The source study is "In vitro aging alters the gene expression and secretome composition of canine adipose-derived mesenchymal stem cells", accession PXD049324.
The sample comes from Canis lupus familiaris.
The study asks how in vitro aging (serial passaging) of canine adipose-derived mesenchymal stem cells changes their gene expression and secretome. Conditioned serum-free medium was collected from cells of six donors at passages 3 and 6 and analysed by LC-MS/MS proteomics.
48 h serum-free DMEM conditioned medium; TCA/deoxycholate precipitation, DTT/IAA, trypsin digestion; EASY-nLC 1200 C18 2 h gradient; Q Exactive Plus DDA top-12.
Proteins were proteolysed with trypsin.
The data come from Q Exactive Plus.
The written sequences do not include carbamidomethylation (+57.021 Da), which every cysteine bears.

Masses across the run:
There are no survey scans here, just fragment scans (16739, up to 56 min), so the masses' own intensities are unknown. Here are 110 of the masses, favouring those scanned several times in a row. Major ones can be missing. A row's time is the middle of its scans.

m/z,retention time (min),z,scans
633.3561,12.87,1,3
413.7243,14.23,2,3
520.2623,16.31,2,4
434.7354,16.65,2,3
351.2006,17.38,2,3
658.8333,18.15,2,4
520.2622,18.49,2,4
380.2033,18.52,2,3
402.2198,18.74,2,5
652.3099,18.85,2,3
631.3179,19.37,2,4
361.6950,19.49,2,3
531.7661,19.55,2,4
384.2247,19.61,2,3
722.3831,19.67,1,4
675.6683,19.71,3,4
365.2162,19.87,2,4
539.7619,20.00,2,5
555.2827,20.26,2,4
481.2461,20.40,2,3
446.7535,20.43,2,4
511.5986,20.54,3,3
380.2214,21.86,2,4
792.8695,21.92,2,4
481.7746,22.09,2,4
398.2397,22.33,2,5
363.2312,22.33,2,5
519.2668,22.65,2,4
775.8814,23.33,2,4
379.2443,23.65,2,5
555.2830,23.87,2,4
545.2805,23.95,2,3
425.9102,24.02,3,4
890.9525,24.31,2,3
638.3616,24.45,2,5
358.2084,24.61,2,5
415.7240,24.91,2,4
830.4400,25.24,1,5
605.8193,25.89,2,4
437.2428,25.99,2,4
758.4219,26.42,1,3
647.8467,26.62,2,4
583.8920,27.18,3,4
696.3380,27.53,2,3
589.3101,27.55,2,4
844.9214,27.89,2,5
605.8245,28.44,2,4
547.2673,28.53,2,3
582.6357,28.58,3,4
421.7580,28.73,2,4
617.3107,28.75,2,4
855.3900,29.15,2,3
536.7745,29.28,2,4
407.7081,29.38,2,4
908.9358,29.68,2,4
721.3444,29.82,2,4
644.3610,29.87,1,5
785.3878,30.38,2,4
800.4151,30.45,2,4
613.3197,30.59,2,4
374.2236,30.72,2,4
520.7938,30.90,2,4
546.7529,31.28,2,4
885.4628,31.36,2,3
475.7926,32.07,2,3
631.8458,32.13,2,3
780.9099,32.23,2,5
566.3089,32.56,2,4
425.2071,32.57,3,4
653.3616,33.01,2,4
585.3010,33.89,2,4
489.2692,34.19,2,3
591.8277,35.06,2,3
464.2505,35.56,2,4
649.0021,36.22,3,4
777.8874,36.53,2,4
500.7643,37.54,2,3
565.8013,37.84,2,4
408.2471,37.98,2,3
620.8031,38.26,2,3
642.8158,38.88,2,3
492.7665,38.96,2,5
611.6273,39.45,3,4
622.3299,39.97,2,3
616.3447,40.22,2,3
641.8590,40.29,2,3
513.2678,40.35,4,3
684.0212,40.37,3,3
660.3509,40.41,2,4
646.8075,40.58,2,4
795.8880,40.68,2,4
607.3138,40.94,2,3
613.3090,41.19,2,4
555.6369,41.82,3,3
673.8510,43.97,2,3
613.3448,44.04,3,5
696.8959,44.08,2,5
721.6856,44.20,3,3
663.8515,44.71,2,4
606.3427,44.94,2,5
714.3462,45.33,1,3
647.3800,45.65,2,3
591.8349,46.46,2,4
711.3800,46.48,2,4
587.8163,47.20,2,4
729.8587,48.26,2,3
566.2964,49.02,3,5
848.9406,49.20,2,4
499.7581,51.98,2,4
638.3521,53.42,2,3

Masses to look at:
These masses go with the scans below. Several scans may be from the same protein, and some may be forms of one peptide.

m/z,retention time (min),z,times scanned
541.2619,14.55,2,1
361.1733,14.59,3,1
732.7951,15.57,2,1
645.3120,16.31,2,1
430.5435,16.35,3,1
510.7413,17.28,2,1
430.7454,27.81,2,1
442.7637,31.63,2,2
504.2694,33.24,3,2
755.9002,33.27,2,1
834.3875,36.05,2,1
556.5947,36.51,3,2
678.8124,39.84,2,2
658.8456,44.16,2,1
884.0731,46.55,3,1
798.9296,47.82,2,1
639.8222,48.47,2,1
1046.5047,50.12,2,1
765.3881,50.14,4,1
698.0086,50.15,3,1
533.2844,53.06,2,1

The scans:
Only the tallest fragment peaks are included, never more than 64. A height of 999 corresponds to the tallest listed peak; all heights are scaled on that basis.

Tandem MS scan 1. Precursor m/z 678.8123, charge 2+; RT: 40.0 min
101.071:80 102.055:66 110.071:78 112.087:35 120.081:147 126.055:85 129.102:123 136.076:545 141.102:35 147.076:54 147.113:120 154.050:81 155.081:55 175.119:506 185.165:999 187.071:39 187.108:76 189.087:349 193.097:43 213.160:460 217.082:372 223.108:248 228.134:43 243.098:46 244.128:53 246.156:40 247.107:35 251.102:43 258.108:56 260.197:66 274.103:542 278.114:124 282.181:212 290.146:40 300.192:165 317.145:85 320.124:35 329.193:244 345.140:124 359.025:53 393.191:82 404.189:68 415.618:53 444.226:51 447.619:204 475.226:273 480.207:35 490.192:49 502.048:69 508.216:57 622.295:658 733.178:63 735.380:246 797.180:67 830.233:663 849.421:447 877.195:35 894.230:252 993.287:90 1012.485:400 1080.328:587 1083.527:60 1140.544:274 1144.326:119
Assignment: SEGAYNIFANDR [very high]
Annotated peaks:
y1: 175.119
y2: 290.146
y3: 404.189
y4: 475.226
y5: 622.295
y6: 735.380
y7: 849.421
y8: 1012.485
y9: 1083.527
y10: 1140.544
b2: 217.082
b3: 274.103
b4: 345.140
b5-H2O: 490.192
a2: 189.087
a4: 317.145
internal EG: 187.071
internal NI: 228.134
internal EGA: 258.108
internal YN: 278.114
immonium E: 102.055
immonium R-NH3: 112.087
immonium F: 120.081
immonium Y: 136.076

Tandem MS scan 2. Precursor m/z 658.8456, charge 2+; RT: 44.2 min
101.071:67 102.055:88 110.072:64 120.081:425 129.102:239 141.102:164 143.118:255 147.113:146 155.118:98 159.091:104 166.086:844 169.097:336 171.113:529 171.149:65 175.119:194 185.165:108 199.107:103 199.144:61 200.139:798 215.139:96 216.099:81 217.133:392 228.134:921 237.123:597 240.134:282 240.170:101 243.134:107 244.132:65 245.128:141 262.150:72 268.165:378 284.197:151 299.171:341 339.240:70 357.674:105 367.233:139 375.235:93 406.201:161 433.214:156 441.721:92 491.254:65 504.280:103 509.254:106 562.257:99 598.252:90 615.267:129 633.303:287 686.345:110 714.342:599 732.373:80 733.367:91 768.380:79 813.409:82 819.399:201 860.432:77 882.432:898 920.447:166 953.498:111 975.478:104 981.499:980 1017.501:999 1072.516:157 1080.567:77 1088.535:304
Assignment: KDENQVPAVVAF [very high]
Annotated peaks:
y1: 166.086
y2: 237.123
b2: 244.132
b6: 714.342
b6++: 357.674
b7++: 406.201
b8: 882.432
b8++: 441.721
b9: 981.499
b9++: 491.254
b10: 1080.567
b5-NH3: 598.252
a6: 686.345
internal VPA: 268.165
internal VPAV: 367.233
immonium Q: 101.071
immonium E: 102.055
immonium F: 120.081

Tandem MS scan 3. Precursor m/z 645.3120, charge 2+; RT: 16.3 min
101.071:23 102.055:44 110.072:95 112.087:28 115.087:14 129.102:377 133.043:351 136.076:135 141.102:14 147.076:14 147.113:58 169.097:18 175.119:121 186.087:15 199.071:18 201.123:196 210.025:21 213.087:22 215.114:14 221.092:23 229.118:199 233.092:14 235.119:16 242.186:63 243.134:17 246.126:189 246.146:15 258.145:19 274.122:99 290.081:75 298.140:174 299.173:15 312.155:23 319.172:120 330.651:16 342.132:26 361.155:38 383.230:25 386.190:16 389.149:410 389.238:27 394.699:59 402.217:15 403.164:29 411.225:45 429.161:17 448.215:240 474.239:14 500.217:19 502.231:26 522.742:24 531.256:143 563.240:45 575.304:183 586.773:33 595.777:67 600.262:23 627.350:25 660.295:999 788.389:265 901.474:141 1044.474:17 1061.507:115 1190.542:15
Assignment: VECLKPDESGR [very high]
Annotated peaks:
y1: 175.119
y3: 319.172
y4: 448.215
y5: 563.240
y6: 660.295
y6++: 330.651
y7: 788.389
y7++: 394.699
y8: 901.474
y9: 1061.507
y9++: 531.256
y10: 1190.542
y10++: 595.777
b2: 229.118
b3: 389.149
b4: 502.231
y2-NH3: 215.114
y9-NH3: 1044.474
y9-NH3++: 522.742
y10-H2O++: 586.773
a2: 201.123
a3: 361.155
a4: 474.239
internal PD: 213.087
internal LK: 242.186
internal CL-CO: 246.126
internal CL: 274.122
internal EC: 290.081
internal PDE: 342.132
internal CLK: 402.217
internal ECL: 403.164
internal PDES: 429.161
immonium E: 102.055
immonium R-NH3: 112.087
immonium C(cam): 133.043

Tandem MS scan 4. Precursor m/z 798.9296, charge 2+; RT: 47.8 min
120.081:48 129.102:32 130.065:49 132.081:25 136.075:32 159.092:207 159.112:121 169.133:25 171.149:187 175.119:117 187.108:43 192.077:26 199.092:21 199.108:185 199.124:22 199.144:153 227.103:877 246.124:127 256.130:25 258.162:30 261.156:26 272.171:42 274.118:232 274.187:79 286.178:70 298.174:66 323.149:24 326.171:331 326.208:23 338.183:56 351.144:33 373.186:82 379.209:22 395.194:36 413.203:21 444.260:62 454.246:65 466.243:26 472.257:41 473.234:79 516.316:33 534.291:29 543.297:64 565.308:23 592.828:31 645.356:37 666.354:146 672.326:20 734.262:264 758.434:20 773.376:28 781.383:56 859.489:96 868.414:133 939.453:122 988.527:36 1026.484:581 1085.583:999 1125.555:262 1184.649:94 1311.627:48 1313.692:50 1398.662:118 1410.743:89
Assignment: SVPEVPETIELEVR [very high]
Annotated peaks:
y1: 175.119
y2: 274.187
y4: 516.316
y5: 645.356
y6: 758.434
y7: 859.489
y8: 988.527
y9: 1085.583
y9++: 543.297
y10: 1184.649
y10++: 592.828
y11: 1313.692
y12: 1410.743
b2: 187.108
b4: 413.203
y9-H2O++: 534.291
b4-H2O: 395.194
a2: 159.112
internal VPE: 326.171

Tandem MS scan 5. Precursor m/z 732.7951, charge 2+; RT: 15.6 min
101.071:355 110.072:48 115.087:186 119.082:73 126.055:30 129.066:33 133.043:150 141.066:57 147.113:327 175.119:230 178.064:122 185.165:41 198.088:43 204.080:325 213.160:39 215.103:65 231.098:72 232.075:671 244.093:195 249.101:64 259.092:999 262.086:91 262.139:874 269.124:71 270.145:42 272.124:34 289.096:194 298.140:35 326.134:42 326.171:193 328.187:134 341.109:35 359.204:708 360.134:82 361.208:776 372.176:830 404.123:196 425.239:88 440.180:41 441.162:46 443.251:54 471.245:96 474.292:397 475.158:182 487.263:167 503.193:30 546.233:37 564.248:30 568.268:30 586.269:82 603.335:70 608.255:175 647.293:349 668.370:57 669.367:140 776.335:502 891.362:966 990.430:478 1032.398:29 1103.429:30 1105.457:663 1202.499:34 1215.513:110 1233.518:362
Assignment: ACQDVDECQPSR [very high]
Annotated peaks:
y1: 175.119
y3: 359.204
y4: 487.263
y5: 647.293
y6: 776.335
y7: 891.362
y8: 990.430
y9: 1105.457
y10: 1233.518
b2: 232.075
b3: 360.134
b4: 475.158
y10-H2O: 1215.513
y10-H2O++: 608.255
a2: 204.080
internal DV: 215.103
internal QD: 244.093
internal CQ: 289.096
internal CQD: 404.123
internal CQDV: 503.193
immonium Q: 101.071
immonium C(cam): 133.043

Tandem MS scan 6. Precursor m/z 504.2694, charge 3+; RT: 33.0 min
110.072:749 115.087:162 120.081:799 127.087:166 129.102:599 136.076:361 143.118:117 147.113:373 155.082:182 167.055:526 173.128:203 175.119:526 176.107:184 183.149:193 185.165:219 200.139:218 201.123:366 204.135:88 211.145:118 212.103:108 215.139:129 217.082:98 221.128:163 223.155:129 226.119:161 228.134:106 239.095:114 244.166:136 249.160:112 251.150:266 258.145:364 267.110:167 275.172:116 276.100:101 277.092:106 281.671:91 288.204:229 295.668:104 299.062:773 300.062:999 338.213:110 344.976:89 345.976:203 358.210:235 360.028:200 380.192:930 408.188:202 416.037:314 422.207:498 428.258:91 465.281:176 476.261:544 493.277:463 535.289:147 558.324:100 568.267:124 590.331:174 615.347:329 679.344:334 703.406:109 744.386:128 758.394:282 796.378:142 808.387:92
Assignment: IEHLPLEGSIM[+15.9949]QK [very high]
Annotated peaks:
y1: 147.113
y2: 275.172
y3: 422.207
y4: 535.289
y6: 679.344
y7: 808.387
b3: 380.192
b4: 493.277
b5: 590.331
b5++: 295.668
y1-H2O: 129.102
y2-NH3: 258.145
y3-CH4SO: 358.210
y5-CH4SO: 558.324
y6-CH4SO: 615.347
y7-CH4SO: 744.386
a2: 215.139
a4: 465.281
immonium H: 110.072

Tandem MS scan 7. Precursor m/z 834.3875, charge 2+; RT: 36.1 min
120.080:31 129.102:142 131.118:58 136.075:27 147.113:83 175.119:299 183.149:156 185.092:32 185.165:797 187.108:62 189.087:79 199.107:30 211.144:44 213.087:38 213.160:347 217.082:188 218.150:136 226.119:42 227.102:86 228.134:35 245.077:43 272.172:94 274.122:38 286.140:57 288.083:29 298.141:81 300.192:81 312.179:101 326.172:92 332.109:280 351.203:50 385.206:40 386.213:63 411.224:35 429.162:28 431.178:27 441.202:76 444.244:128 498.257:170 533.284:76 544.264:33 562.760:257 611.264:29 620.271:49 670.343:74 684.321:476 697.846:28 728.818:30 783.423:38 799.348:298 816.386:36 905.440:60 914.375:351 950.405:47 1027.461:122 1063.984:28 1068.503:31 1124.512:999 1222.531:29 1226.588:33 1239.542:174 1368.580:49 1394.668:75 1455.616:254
Assignment: LVSEDPIDDGEWHR [very high]
Annotated peaks:
y1: 175.119
y2: 312.179
y3: 498.257
y5: 684.321
y6: 799.348
y7: 914.375
y8: 1027.461
y9: 1124.512
y9++: 562.760
y10: 1239.542
y10++: 620.271
y11: 1368.580
y12: 1455.616
b2: 213.160
b3: 300.192
b5: 544.264
y10-H2O++: 611.264
b4-H2O: 411.224
a2: 185.165
internal PI-CO: 183.149
internal DP-CO: 185.092
internal VS: 187.108
internal SE-CO: 189.087
internal PI: 211.144
internal DP: 213.087
internal SE: 217.082
internal ED: 245.077
internal DDG: 288.083
internal DPI: 326.172
internal SED: 332.109
internal SEDP: 429.162
internal VSED: 431.178
internal DPID: 441.202

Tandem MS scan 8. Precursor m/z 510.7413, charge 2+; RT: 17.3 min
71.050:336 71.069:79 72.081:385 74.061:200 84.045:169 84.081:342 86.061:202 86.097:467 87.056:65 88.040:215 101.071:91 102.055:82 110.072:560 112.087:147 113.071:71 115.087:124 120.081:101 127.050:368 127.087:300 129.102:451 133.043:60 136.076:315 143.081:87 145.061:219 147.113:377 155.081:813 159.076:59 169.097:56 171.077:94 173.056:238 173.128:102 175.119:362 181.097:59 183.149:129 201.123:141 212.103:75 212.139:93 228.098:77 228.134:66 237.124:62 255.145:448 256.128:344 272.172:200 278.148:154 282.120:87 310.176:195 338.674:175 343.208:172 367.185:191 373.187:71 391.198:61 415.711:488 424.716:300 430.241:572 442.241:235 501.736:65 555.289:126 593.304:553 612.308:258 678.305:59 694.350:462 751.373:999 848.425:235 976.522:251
Assignment: GDPGTYSAPR [very high]
Annotated peaks:
y1: 175.119
y2: 272.172
y3: 343.208
y4: 430.241
y5: 593.304
y6: 694.350
y7: 751.373
y8: 848.425
y8++: 424.716
b2: 173.056
y2-NH3: 255.145
y6-H2O++: 338.674
y7-H2O++: 367.185
y8-H2O++: 415.711
a2: 145.061
parent-H2O++: 501.736
internal PG-CO: 127.087
internal PG: 155.081
internal GT: 159.076
internal AP: 169.097
internal PGT: 256.128
immonium T: 74.061
immonium D: 88.040
immonium R-NH3: 112.087
immonium Y: 136.076

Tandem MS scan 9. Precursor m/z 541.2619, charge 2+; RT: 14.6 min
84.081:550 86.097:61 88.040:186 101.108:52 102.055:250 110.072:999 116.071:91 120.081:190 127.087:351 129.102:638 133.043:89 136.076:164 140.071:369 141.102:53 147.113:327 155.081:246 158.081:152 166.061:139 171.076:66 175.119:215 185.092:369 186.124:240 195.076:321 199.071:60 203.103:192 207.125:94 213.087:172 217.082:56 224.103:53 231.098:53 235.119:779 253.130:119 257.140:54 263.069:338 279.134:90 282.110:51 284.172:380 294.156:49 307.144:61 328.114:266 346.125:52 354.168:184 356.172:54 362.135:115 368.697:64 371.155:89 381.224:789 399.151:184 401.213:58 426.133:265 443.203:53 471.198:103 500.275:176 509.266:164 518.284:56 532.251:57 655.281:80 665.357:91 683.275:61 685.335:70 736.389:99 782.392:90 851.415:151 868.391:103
Assignment: ETDAFHPHK [high]
Annotated peaks:
y1: 147.113
y2: 284.172
y3: 381.224
y4: 518.284
y5: 665.357
y6: 736.389
y6++: 368.697
y7: 851.415
b2: 231.098
b3: 346.125
y1-H2O: 129.102
y4-H2O: 500.275
b2-H2O: 213.087
b3-H2O: 328.114
b4-H2O: 399.151
b6-H2O: 683.275
a1: 102.055
a2: 203.103
parent-H2O++: 532.251
internal AFH: 356.172
internal DAFH: 471.198
immonium K-NH3: 84.081
immonium D: 88.040
immonium K: 101.108
immonium H: 110.072
immonium F: 120.081

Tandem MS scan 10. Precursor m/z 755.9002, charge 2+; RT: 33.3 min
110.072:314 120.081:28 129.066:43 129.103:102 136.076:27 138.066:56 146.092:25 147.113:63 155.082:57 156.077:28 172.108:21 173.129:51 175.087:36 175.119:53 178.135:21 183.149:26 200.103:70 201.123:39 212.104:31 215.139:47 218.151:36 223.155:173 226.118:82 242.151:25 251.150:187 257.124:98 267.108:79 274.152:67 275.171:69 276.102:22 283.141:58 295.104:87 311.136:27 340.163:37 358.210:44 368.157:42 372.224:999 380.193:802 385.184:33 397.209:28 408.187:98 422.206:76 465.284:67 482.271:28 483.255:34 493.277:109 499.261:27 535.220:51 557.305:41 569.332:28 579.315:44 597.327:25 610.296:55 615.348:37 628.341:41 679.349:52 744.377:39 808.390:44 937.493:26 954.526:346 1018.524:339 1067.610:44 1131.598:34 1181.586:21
The same neutral mass as scan 6, at another charge and at about the same time. Shared peaks include that scan's b3, b4, y1, y2, y3, y6 and y7.
Assignment: IEHLPLEGSIM[+15.9949]QK [very high]
Annotated peaks:
y1: 147.113
y2: 275.171
y3: 422.206
y6: 679.349
y7: 808.390
y9: 1018.524
y10: 1131.598
b3: 380.193
b4: 493.277
y1-H2O: 129.103
y3-CH4SO: 358.210
y6-CH4SO: 615.348
y9-CH4SO: 954.526
y10-CH4SO: 1067.610
y10-H2O++: 557.305
a2: 215.139
a4: 465.284
internal PLEG: 397.209
internal PLEGSI: 597.327
immonium H: 110.072

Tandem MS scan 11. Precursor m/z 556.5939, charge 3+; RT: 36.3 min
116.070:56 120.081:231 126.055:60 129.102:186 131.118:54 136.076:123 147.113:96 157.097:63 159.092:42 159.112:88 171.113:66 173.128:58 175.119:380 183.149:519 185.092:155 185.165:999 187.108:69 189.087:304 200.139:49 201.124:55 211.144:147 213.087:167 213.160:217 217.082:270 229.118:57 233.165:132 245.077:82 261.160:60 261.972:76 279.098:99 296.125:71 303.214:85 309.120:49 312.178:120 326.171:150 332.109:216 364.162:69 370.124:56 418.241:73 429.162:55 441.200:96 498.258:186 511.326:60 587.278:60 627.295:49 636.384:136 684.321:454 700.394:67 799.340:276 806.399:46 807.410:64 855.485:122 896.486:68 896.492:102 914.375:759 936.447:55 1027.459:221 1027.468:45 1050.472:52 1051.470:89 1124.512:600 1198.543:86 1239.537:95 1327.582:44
Same neutral mass as scan 7, at another charge and at about the same time. Shared peaks include scan 7's y1, y2, y3, y5, y7, y8, y9 and y10.
Assignment: LVSEDPIDDGEWHR [very high]
Annotated peaks:
y1: 175.119
y2: 312.178
y3: 498.258
y4: 627.295
y5: 684.321
y7: 914.375
y8: 1027.459
y9: 1124.512
y10: 1239.537
b2: 213.160
a2: 185.165
internal VS-CO: 159.112
internal PI-CO: 183.149
internal DP-CO: 185.092
internal VS: 187.108
internal SE-CO: 189.087
internal ID-CO: 201.124
internal PI: 211.144
internal DP: 213.087
internal SE: 217.082
internal ID: 229.118
internal ED: 245.077
internal DPI: 326.171
internal SED: 332.109
internal SEDP: 429.162
internal DPID: 441.200
immonium W: 159.092

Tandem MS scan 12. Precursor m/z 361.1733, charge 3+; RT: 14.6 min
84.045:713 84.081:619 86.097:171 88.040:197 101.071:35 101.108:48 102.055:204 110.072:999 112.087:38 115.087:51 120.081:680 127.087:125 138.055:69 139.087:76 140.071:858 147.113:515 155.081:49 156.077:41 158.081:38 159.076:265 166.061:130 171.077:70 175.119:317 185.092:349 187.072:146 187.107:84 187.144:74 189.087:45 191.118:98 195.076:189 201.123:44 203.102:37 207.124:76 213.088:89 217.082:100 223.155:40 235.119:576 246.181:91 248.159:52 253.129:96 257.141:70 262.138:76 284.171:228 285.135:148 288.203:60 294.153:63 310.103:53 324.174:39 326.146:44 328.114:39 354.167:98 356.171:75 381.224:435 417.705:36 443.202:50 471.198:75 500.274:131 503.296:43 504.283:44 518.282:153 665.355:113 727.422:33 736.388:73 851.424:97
The same neutral mass as scan 9, in a different charge state and at about the same time. Shared peaks include that scan's y1, y2, y3, y4, y5, y6 and y7.
Assignment: ETDAFHPHK [very high]
Annotated peaks:
y1: 147.113
y2: 284.171
y3: 381.224
y3++: 191.118
y4: 518.282
y5: 665.355
y6: 736.388
y7: 851.424
y4-H2O: 500.274
b2-H2O: 213.088
b3-H2O: 328.114
a1: 102.055
a2: 203.102
internal AFH: 356.171
internal DAFH: 471.198
immonium E-H2O: 84.045
immonium K-NH3: 84.081
immonium D: 88.040
immonium K: 101.108
immonium H: 110.072
immonium F: 120.081

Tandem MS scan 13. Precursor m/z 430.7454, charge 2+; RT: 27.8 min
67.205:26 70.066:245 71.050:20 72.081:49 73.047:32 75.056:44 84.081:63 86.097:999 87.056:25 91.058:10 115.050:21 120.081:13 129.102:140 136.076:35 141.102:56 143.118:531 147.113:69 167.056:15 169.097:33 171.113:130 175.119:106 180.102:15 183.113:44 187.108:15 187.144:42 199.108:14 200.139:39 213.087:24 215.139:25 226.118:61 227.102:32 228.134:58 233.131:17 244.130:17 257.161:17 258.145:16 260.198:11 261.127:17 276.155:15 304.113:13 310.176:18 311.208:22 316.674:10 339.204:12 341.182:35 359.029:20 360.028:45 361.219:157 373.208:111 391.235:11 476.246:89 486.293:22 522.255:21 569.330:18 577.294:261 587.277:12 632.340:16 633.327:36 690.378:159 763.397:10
Assignment: GIITDSVR [high]
Annotated peaks:
y1: 175.119
y3: 361.219
y4: 476.246
y5: 577.294
y6: 690.378
b2: 171.113
y2-NH3: 257.161
a2: 143.118
internal SV-H2O: 169.097
internal SV: 187.108
internal IT-CO: 187.144
internal IT: 215.139
internal TDS: 304.113
immonium V: 72.081
immonium L/I: 86.097

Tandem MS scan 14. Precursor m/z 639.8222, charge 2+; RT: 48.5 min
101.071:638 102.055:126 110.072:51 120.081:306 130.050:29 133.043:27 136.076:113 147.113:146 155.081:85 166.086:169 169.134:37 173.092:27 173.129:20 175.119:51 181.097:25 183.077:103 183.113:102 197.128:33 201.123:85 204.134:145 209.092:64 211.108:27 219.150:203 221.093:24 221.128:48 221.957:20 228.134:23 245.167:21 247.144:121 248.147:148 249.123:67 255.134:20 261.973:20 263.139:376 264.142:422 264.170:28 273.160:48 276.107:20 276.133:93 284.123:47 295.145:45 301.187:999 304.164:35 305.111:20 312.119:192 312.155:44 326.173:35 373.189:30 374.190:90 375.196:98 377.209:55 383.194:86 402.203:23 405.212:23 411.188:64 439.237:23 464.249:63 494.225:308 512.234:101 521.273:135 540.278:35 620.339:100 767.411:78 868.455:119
Assignment: [-17.0265]-QAEVTFVGYPGK [very high]
Annotated peaks:
y1: 147.113
y2: 204.134
y3: 301.187
y4: 464.249
y5: 521.273
y6: 620.339
y7: 767.411
y8: 868.455
b2: 183.077
b3: 312.119
b4: 411.188
b5: 512.234
y10-NH3++: 540.278
b5-H2O: 494.225
a2: 155.081
a3: 284.123
a4: 383.194
internal VT-CO: 173.129
internal VT-H2O: 183.113
internal VT: 201.123
internal FV-CO: 219.150
internal GY: 221.093
internal TF-CO: 221.128
internal FV: 247.144
internal TF: 249.123
internal FVG: 304.164
internal TFVG: 405.212
immonium Q: 101.071
immonium E: 102.055
immonium F: 120.081
immonium Y: 136.076

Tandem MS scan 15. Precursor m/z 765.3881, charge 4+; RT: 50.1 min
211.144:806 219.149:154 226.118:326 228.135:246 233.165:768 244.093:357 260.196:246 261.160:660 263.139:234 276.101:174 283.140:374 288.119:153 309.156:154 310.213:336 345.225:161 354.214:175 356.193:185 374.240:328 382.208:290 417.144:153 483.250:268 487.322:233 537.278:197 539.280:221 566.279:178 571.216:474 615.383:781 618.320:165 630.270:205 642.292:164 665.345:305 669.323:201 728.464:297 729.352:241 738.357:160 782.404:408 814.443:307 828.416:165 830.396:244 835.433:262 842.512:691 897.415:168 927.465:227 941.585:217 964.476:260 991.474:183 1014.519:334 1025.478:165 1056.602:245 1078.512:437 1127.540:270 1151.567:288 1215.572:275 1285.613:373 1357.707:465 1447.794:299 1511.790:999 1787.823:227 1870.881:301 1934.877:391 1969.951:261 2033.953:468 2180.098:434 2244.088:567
Assignment: IFVGNSPVPIVFENTDLHSYVVM[+15.9949]NHGR as its M+1 isotope [very high]
Annotated peaks:
y4: 483.250
y5: 630.270
y6: 729.352
y7: 828.416
y8: 991.474
y9: 1078.512
y10: 1215.572
y15: 1787.823
y16: 1934.877
y17: 2033.953
y19: 2244.088
b2: 261.160
b6: 618.320
b8: 814.443
y5-CH4SO: 566.279
y6-CH4SO: 665.345
y9-CH4SO: 1014.519
y10-CH4SO: 1151.567
y16-CH4SO: 1870.881
y17-CH4SO: 1969.951
y19-CH4SO: 2180.098
a2: 233.165
internal VPI: 310.213

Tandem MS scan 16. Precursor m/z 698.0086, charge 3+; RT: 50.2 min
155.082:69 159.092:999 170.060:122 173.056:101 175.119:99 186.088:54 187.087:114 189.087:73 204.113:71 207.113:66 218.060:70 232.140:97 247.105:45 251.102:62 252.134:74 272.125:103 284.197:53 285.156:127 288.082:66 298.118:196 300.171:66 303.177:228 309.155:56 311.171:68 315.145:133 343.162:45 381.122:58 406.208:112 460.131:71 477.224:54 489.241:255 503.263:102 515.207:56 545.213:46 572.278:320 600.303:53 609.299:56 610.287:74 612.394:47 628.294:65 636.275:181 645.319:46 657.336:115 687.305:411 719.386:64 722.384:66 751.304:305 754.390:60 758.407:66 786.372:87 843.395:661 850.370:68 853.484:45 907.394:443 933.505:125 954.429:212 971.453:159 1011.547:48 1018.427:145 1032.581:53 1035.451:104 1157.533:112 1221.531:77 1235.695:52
Assignment: TSTANGLLLWQGVDM[+15.9949]GEAGR [very high]
Annotated peaks:
y1: 175.119
y2: 232.140
y3: 303.177
y5: 489.241
y6: 636.275
y7: 751.304
y8: 850.370
y9: 907.394
y10: 1035.451
y11: 1221.531
b2: 189.087
b7: 645.319
b8: 758.407
y6-CH4SO: 572.278
y7-CH4SO: 687.305
y8-CH4SO: 786.372
y9-CH4SO: 843.395
y10-CH4SO: 971.453
y10-NH3: 1018.427
y11-CH4SO: 1157.533
b3-H2O: 272.125
b4-H2O: 343.162
b6-NH3: 515.207
b7-NH3: 628.294
b9-H2O: 853.484
internal AN: 186.088
internal GLL: 284.197
internal NGL: 285.156
internal LW: 300.171
internal WQ: 315.145
immonium W: 159.092

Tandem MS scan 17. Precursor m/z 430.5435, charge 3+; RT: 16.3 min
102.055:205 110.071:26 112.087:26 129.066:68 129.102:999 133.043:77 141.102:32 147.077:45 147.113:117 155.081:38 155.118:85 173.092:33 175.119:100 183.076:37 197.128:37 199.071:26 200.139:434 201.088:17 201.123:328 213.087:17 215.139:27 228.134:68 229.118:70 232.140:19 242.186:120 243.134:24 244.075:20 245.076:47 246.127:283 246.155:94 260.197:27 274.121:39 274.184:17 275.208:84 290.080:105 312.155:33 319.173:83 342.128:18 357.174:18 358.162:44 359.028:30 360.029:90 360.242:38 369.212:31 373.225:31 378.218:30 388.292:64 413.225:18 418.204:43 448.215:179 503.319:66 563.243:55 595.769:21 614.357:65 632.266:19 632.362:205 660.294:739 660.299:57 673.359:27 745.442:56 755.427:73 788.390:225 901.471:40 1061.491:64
The same neutral mass as scan 3, in a different charge state and at about the same time. Recurring here: scan 3's y3, y4, y5, y6, y7, y8, y9 and y10++.
Assignment: VECLKPDESGR [very high]
Annotated peaks:
y1: 175.119
y2: 232.140
y3: 319.173
y4: 448.215
y5: 563.243
y6: 660.294
y7: 788.390
y8: 901.471
y9: 1061.491
y10++: 595.769
b2: 229.118
a2: 201.123
internal PDE: 342.128
immonium E: 102.055
immonium R-NH3: 112.087
immonium C(cam): 133.043

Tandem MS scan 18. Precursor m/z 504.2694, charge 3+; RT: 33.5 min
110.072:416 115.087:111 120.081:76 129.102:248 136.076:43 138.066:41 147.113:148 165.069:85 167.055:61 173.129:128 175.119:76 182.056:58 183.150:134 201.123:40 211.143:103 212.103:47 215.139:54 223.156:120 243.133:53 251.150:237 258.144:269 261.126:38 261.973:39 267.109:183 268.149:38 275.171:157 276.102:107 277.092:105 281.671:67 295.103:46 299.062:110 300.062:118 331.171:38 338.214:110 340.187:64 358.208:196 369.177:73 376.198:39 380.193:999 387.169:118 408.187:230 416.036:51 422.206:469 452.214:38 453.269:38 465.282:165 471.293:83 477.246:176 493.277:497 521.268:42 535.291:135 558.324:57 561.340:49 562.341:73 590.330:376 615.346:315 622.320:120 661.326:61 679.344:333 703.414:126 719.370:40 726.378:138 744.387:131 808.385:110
Same precursor as scan 6 and at about the same time. The peaks in common include that scan's b4, b5, y1, y2, y3, y4, y6 and y7.
Assignment: IEHLPLEGSIM[+15.9949]QK [very high]
Annotated peaks:
y1: 147.113
y2: 275.171
y3: 422.206
y4: 535.291
y4++: 268.149
y5: 622.320
y6: 679.344
y7: 808.385
b2: 243.133
b3: 380.193
b4: 493.277
b5: 590.330
b6: 703.414
y1-H2O: 129.102
y2-NH3: 258.144
y3-CH4SO: 358.208
y4-CH4SO: 471.293
y5-CH4SO: 558.324
y6-CH4SO: 615.346
y6-H2O++: 331.171
y7-CH4SO: 744.387
a2: 215.139
a4: 465.282
internal SI-CO: 173.129
internal LP-CO: 183.150
internal SI: 201.123
internal LP: 211.143
internal HL-CO: 223.156
internal HL: 251.150
internal IM[+15.9949]: 261.126
internal EH: 267.109
internal M[+15.9949]Q: 276.102
internal PLE: 340.187
internal LPLE: 453.269
internal EHLP: 477.246
immonium H: 110.072

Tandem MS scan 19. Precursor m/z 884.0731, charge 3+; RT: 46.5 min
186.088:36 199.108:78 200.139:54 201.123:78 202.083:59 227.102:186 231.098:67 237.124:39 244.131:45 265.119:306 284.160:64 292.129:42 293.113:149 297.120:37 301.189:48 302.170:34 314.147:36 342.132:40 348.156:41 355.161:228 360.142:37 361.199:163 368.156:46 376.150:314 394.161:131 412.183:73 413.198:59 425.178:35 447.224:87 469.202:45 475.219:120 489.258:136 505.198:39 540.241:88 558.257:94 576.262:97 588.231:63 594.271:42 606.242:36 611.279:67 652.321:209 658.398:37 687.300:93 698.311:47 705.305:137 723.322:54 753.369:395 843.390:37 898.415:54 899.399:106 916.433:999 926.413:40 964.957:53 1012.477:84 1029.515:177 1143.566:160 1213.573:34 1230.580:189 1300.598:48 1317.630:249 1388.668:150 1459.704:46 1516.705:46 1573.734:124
Assignment: EYTVTEPEQGGAASSNIYTYQWR [very high]
Annotated peaks:
y2: 361.199
y3: 489.258
y4: 652.321
y5: 753.369
y6: 916.433
y7: 1029.515
y8: 1143.566
y9: 1230.580
y10: 1317.630
y11: 1388.668
y12: 1459.704
y13: 1516.705
y14: 1573.734
b2: 293.113
b3: 394.161
b5: 594.271
b6: 723.322
y6-H2O: 898.415
y6-NH3: 899.399
y7-NH3: 1012.477
y9-NH3: 1213.573
y10-NH3: 1300.598
b3-H2O: 376.150
b4-H2O: 475.219
b5-H2O: 576.262
b6-H2O: 705.305
a2: 265.119
internal QG: 186.088
internal EP-CO: 199.108
internal TV: 201.123
internal SN: 202.083
internal EP: 227.102
internal TE: 231.098
internal TVT-H2O: 284.160
internal YQ: 292.129
internal TVT: 302.170
internal QGGA: 314.147
internal PEQ: 355.161
internal PEQG: 412.183
internal PEQGG: 469.202
internal PEQGGA: 540.241

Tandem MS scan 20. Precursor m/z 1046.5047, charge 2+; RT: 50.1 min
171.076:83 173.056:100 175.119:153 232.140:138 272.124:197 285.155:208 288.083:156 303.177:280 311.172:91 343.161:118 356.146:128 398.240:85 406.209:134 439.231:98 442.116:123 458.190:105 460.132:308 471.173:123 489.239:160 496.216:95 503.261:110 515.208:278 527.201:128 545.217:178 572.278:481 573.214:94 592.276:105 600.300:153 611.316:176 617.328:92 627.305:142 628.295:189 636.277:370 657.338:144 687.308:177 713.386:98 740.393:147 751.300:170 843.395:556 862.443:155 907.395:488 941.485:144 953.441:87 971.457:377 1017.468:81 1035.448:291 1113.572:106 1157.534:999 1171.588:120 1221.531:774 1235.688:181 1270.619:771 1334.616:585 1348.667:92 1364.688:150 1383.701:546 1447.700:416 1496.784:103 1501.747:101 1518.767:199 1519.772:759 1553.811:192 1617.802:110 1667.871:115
Same neutral mass as scan 16, in a different charge state and at about the same time. Recurring here: that scan's y2, y3, y5, y6, y7, y9, y10 and y11.
Assignment: TSTANGLLLWQGVDM[+15.9949]GEAGR [very high]
Annotated peaks:
y1: 175.119
y2: 232.140
y3: 303.177
y5: 489.239
y6: 636.277
y7: 751.300
y9: 907.395
y10: 1035.448
y11: 1221.531
y12: 1334.616
y13: 1447.700
y15: 1617.802
y6-CH4SO: 572.278
y7-CH4SO: 687.308
y9-CH4SO: 843.395
y10-CH4SO: 971.457
y11-CH4SO: 1157.534
y12-CH4SO: 1270.619
y13-CH4SO: 1383.701
y14-CH4SO: 1496.784
y15-CH4SO: 1553.811
b2-H2O: 171.076
b3-H2O: 272.124
b4-H2O: 343.161
b5-NH3: 458.190
b6-NH3: 515.208
b7-H2O: 627.305
b7-NH3: 628.295
b8-H2O: 740.393
internal NGL: 285.155
internal NGLL: 398.240

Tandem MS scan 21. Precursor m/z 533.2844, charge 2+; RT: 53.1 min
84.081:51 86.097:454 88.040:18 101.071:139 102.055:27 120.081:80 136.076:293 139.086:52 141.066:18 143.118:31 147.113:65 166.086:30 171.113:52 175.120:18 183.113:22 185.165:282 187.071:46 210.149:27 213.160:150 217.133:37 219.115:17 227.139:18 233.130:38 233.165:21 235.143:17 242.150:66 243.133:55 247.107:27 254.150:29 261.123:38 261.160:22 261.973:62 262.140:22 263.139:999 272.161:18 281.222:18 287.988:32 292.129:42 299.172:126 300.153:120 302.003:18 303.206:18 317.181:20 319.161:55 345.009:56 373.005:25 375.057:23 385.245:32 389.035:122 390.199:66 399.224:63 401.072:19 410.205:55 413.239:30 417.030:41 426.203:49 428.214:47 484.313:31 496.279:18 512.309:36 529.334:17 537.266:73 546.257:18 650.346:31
Assignment: VLEGLQYPF [very high]
Annotated peaks:
y1: 166.086
y2: 263.139
y3: 426.203
b2: 213.160
b4: 399.224
b5: 512.309
a2: 185.165
a5: 484.313
internal GL-CO: 143.118
internal GL: 171.113
internal EG: 187.071
internal YP-CO: 233.130
internal LQ: 242.150
internal LE: 243.133
internal YP: 261.123
internal QY: 292.129
internal GLQ: 299.172
internal LEG: 300.153
internal LEGL: 413.239
internal EGLQ: 428.214
immonium L/I: 86.097
immonium Q: 101.071
immonium E: 102.055
immonium F: 120.081
immonium Y: 136.076

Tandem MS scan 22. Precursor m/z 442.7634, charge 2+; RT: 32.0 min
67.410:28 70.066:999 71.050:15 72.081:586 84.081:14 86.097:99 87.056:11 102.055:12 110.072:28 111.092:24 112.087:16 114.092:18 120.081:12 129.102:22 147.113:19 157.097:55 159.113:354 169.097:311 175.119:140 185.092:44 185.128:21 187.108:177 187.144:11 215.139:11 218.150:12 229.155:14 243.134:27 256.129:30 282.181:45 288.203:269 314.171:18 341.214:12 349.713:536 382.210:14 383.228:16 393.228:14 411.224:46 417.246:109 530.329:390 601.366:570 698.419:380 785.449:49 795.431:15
Assignment: VSPALELR [very high]
Annotated peaks:
y1: 175.119
y2: 288.203
y3: 417.246
y4: 530.329
y5: 601.366
y6: 698.419
y6++: 349.713
y7: 785.449
y7++: 393.228
b2: 187.108
b2-H2O: 169.097
a2: 159.113
internal SP-CO: 157.097
internal SP: 185.092
internal AL: 185.128
internal LE-CO: 215.139
internal LE: 243.134
internal SPA: 256.129
internal PAL: 282.181
internal ALE: 314.171
internal PALE: 411.224
immonium P: 70.066
immonium V: 72.081
immonium L/I: 86.097
immonium E: 102.055
immonium R-NH3: 112.087

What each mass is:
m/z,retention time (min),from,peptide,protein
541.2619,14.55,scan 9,ETDAFHPHK,Nidogen-1 (A0A8C0Q6G5)
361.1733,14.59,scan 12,ETDAFHPHK,Nidogen-1 (A0A8C0Q6G5)
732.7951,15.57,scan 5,ACQDVDECQPSR,Nidogen-1 (A0A8C0Q6G5)
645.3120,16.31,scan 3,VECLKPDESGR,Nidogen-1 (A0A8C0Q6G5)
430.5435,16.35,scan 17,VECLKPDESGR,Nidogen-1 (A0A8C0Q6G5)
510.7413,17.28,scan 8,GDPGTYSAPR,Nidogen-1 (A0A8C0Q6G5)
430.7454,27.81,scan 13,GIITDSVR,Nidogen-1 (A0A8C0Q6G5)
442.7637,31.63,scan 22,VSPALELR,Nidogen-1 (A0A8C0Q6G5)
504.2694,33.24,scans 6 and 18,IEHLPLEGSIM[+15.9949]QK,Nidogen-1 (A0A8C0Q6G5)
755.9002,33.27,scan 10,IEHLPLEGSIM[+15.9949]QK,Nidogen-1 (A0A8C0Q6G5)
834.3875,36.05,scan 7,LVSEDPIDDGEWHR,HSPG2
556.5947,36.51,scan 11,LVSEDPIDDGEWHR,HSPG2
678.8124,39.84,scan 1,SEGAYNIFANDR,Nidogen-1 (A0A8C0Q6G5)
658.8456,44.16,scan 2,KDENQVPAVVAF,Nidogen-1 (A0A8C0Q6G5)
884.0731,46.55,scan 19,EYTVTEPEQGGAASSNIYTYQWR,Nidogen-1 (A0A8C0Q6G5)
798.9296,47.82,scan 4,SVPEVPETIELEVR,HSPG2
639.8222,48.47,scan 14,[-17.0265]-QAEVTFVGYPGK,Nidogen-1 (A0A8C0Q6G5)
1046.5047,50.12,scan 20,TSTANGLLLWQGVDM[+15.9949]GEAGR,HSPG2
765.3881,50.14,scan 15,IFVGNSPVPIVFENTDLHSYVVM[+15.9949]NHGR as its M+1 isotope,Nidogen-1 (A0A8C0Q6G5)
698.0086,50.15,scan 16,TSTANGLLLWQGVDM[+15.9949]GEAGR,HSPG2
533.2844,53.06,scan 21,VLEGLQYPF,Nidogen-1 (A0A8C0Q6G5)

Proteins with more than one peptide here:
- Scans 1, 2, 3, 5, 6, 8, 9, 10, 12, 13, 14, 15, 17, 18, 19, 21 and 22: 13 peptides of Nidogen-1 (A0A8C0Q6G5). These scans cover residues 53-60, 210-221, 232-243, 318-327, 439-465, 516-527, 585-607, 814-825, 969-981, 1083-1090, 1148-1158, 1161-1169 and 1198-1206 of its 1262 residues.
- Scans 4, 7, 11, 16 and 20: 3 peptides of Basement membrane-specific heparan sulfate proteoglycan core protein (HSPG2, A0A8C0M575). These scans cover residues 4158-4191 and 4218-4231 of its 4392 residues.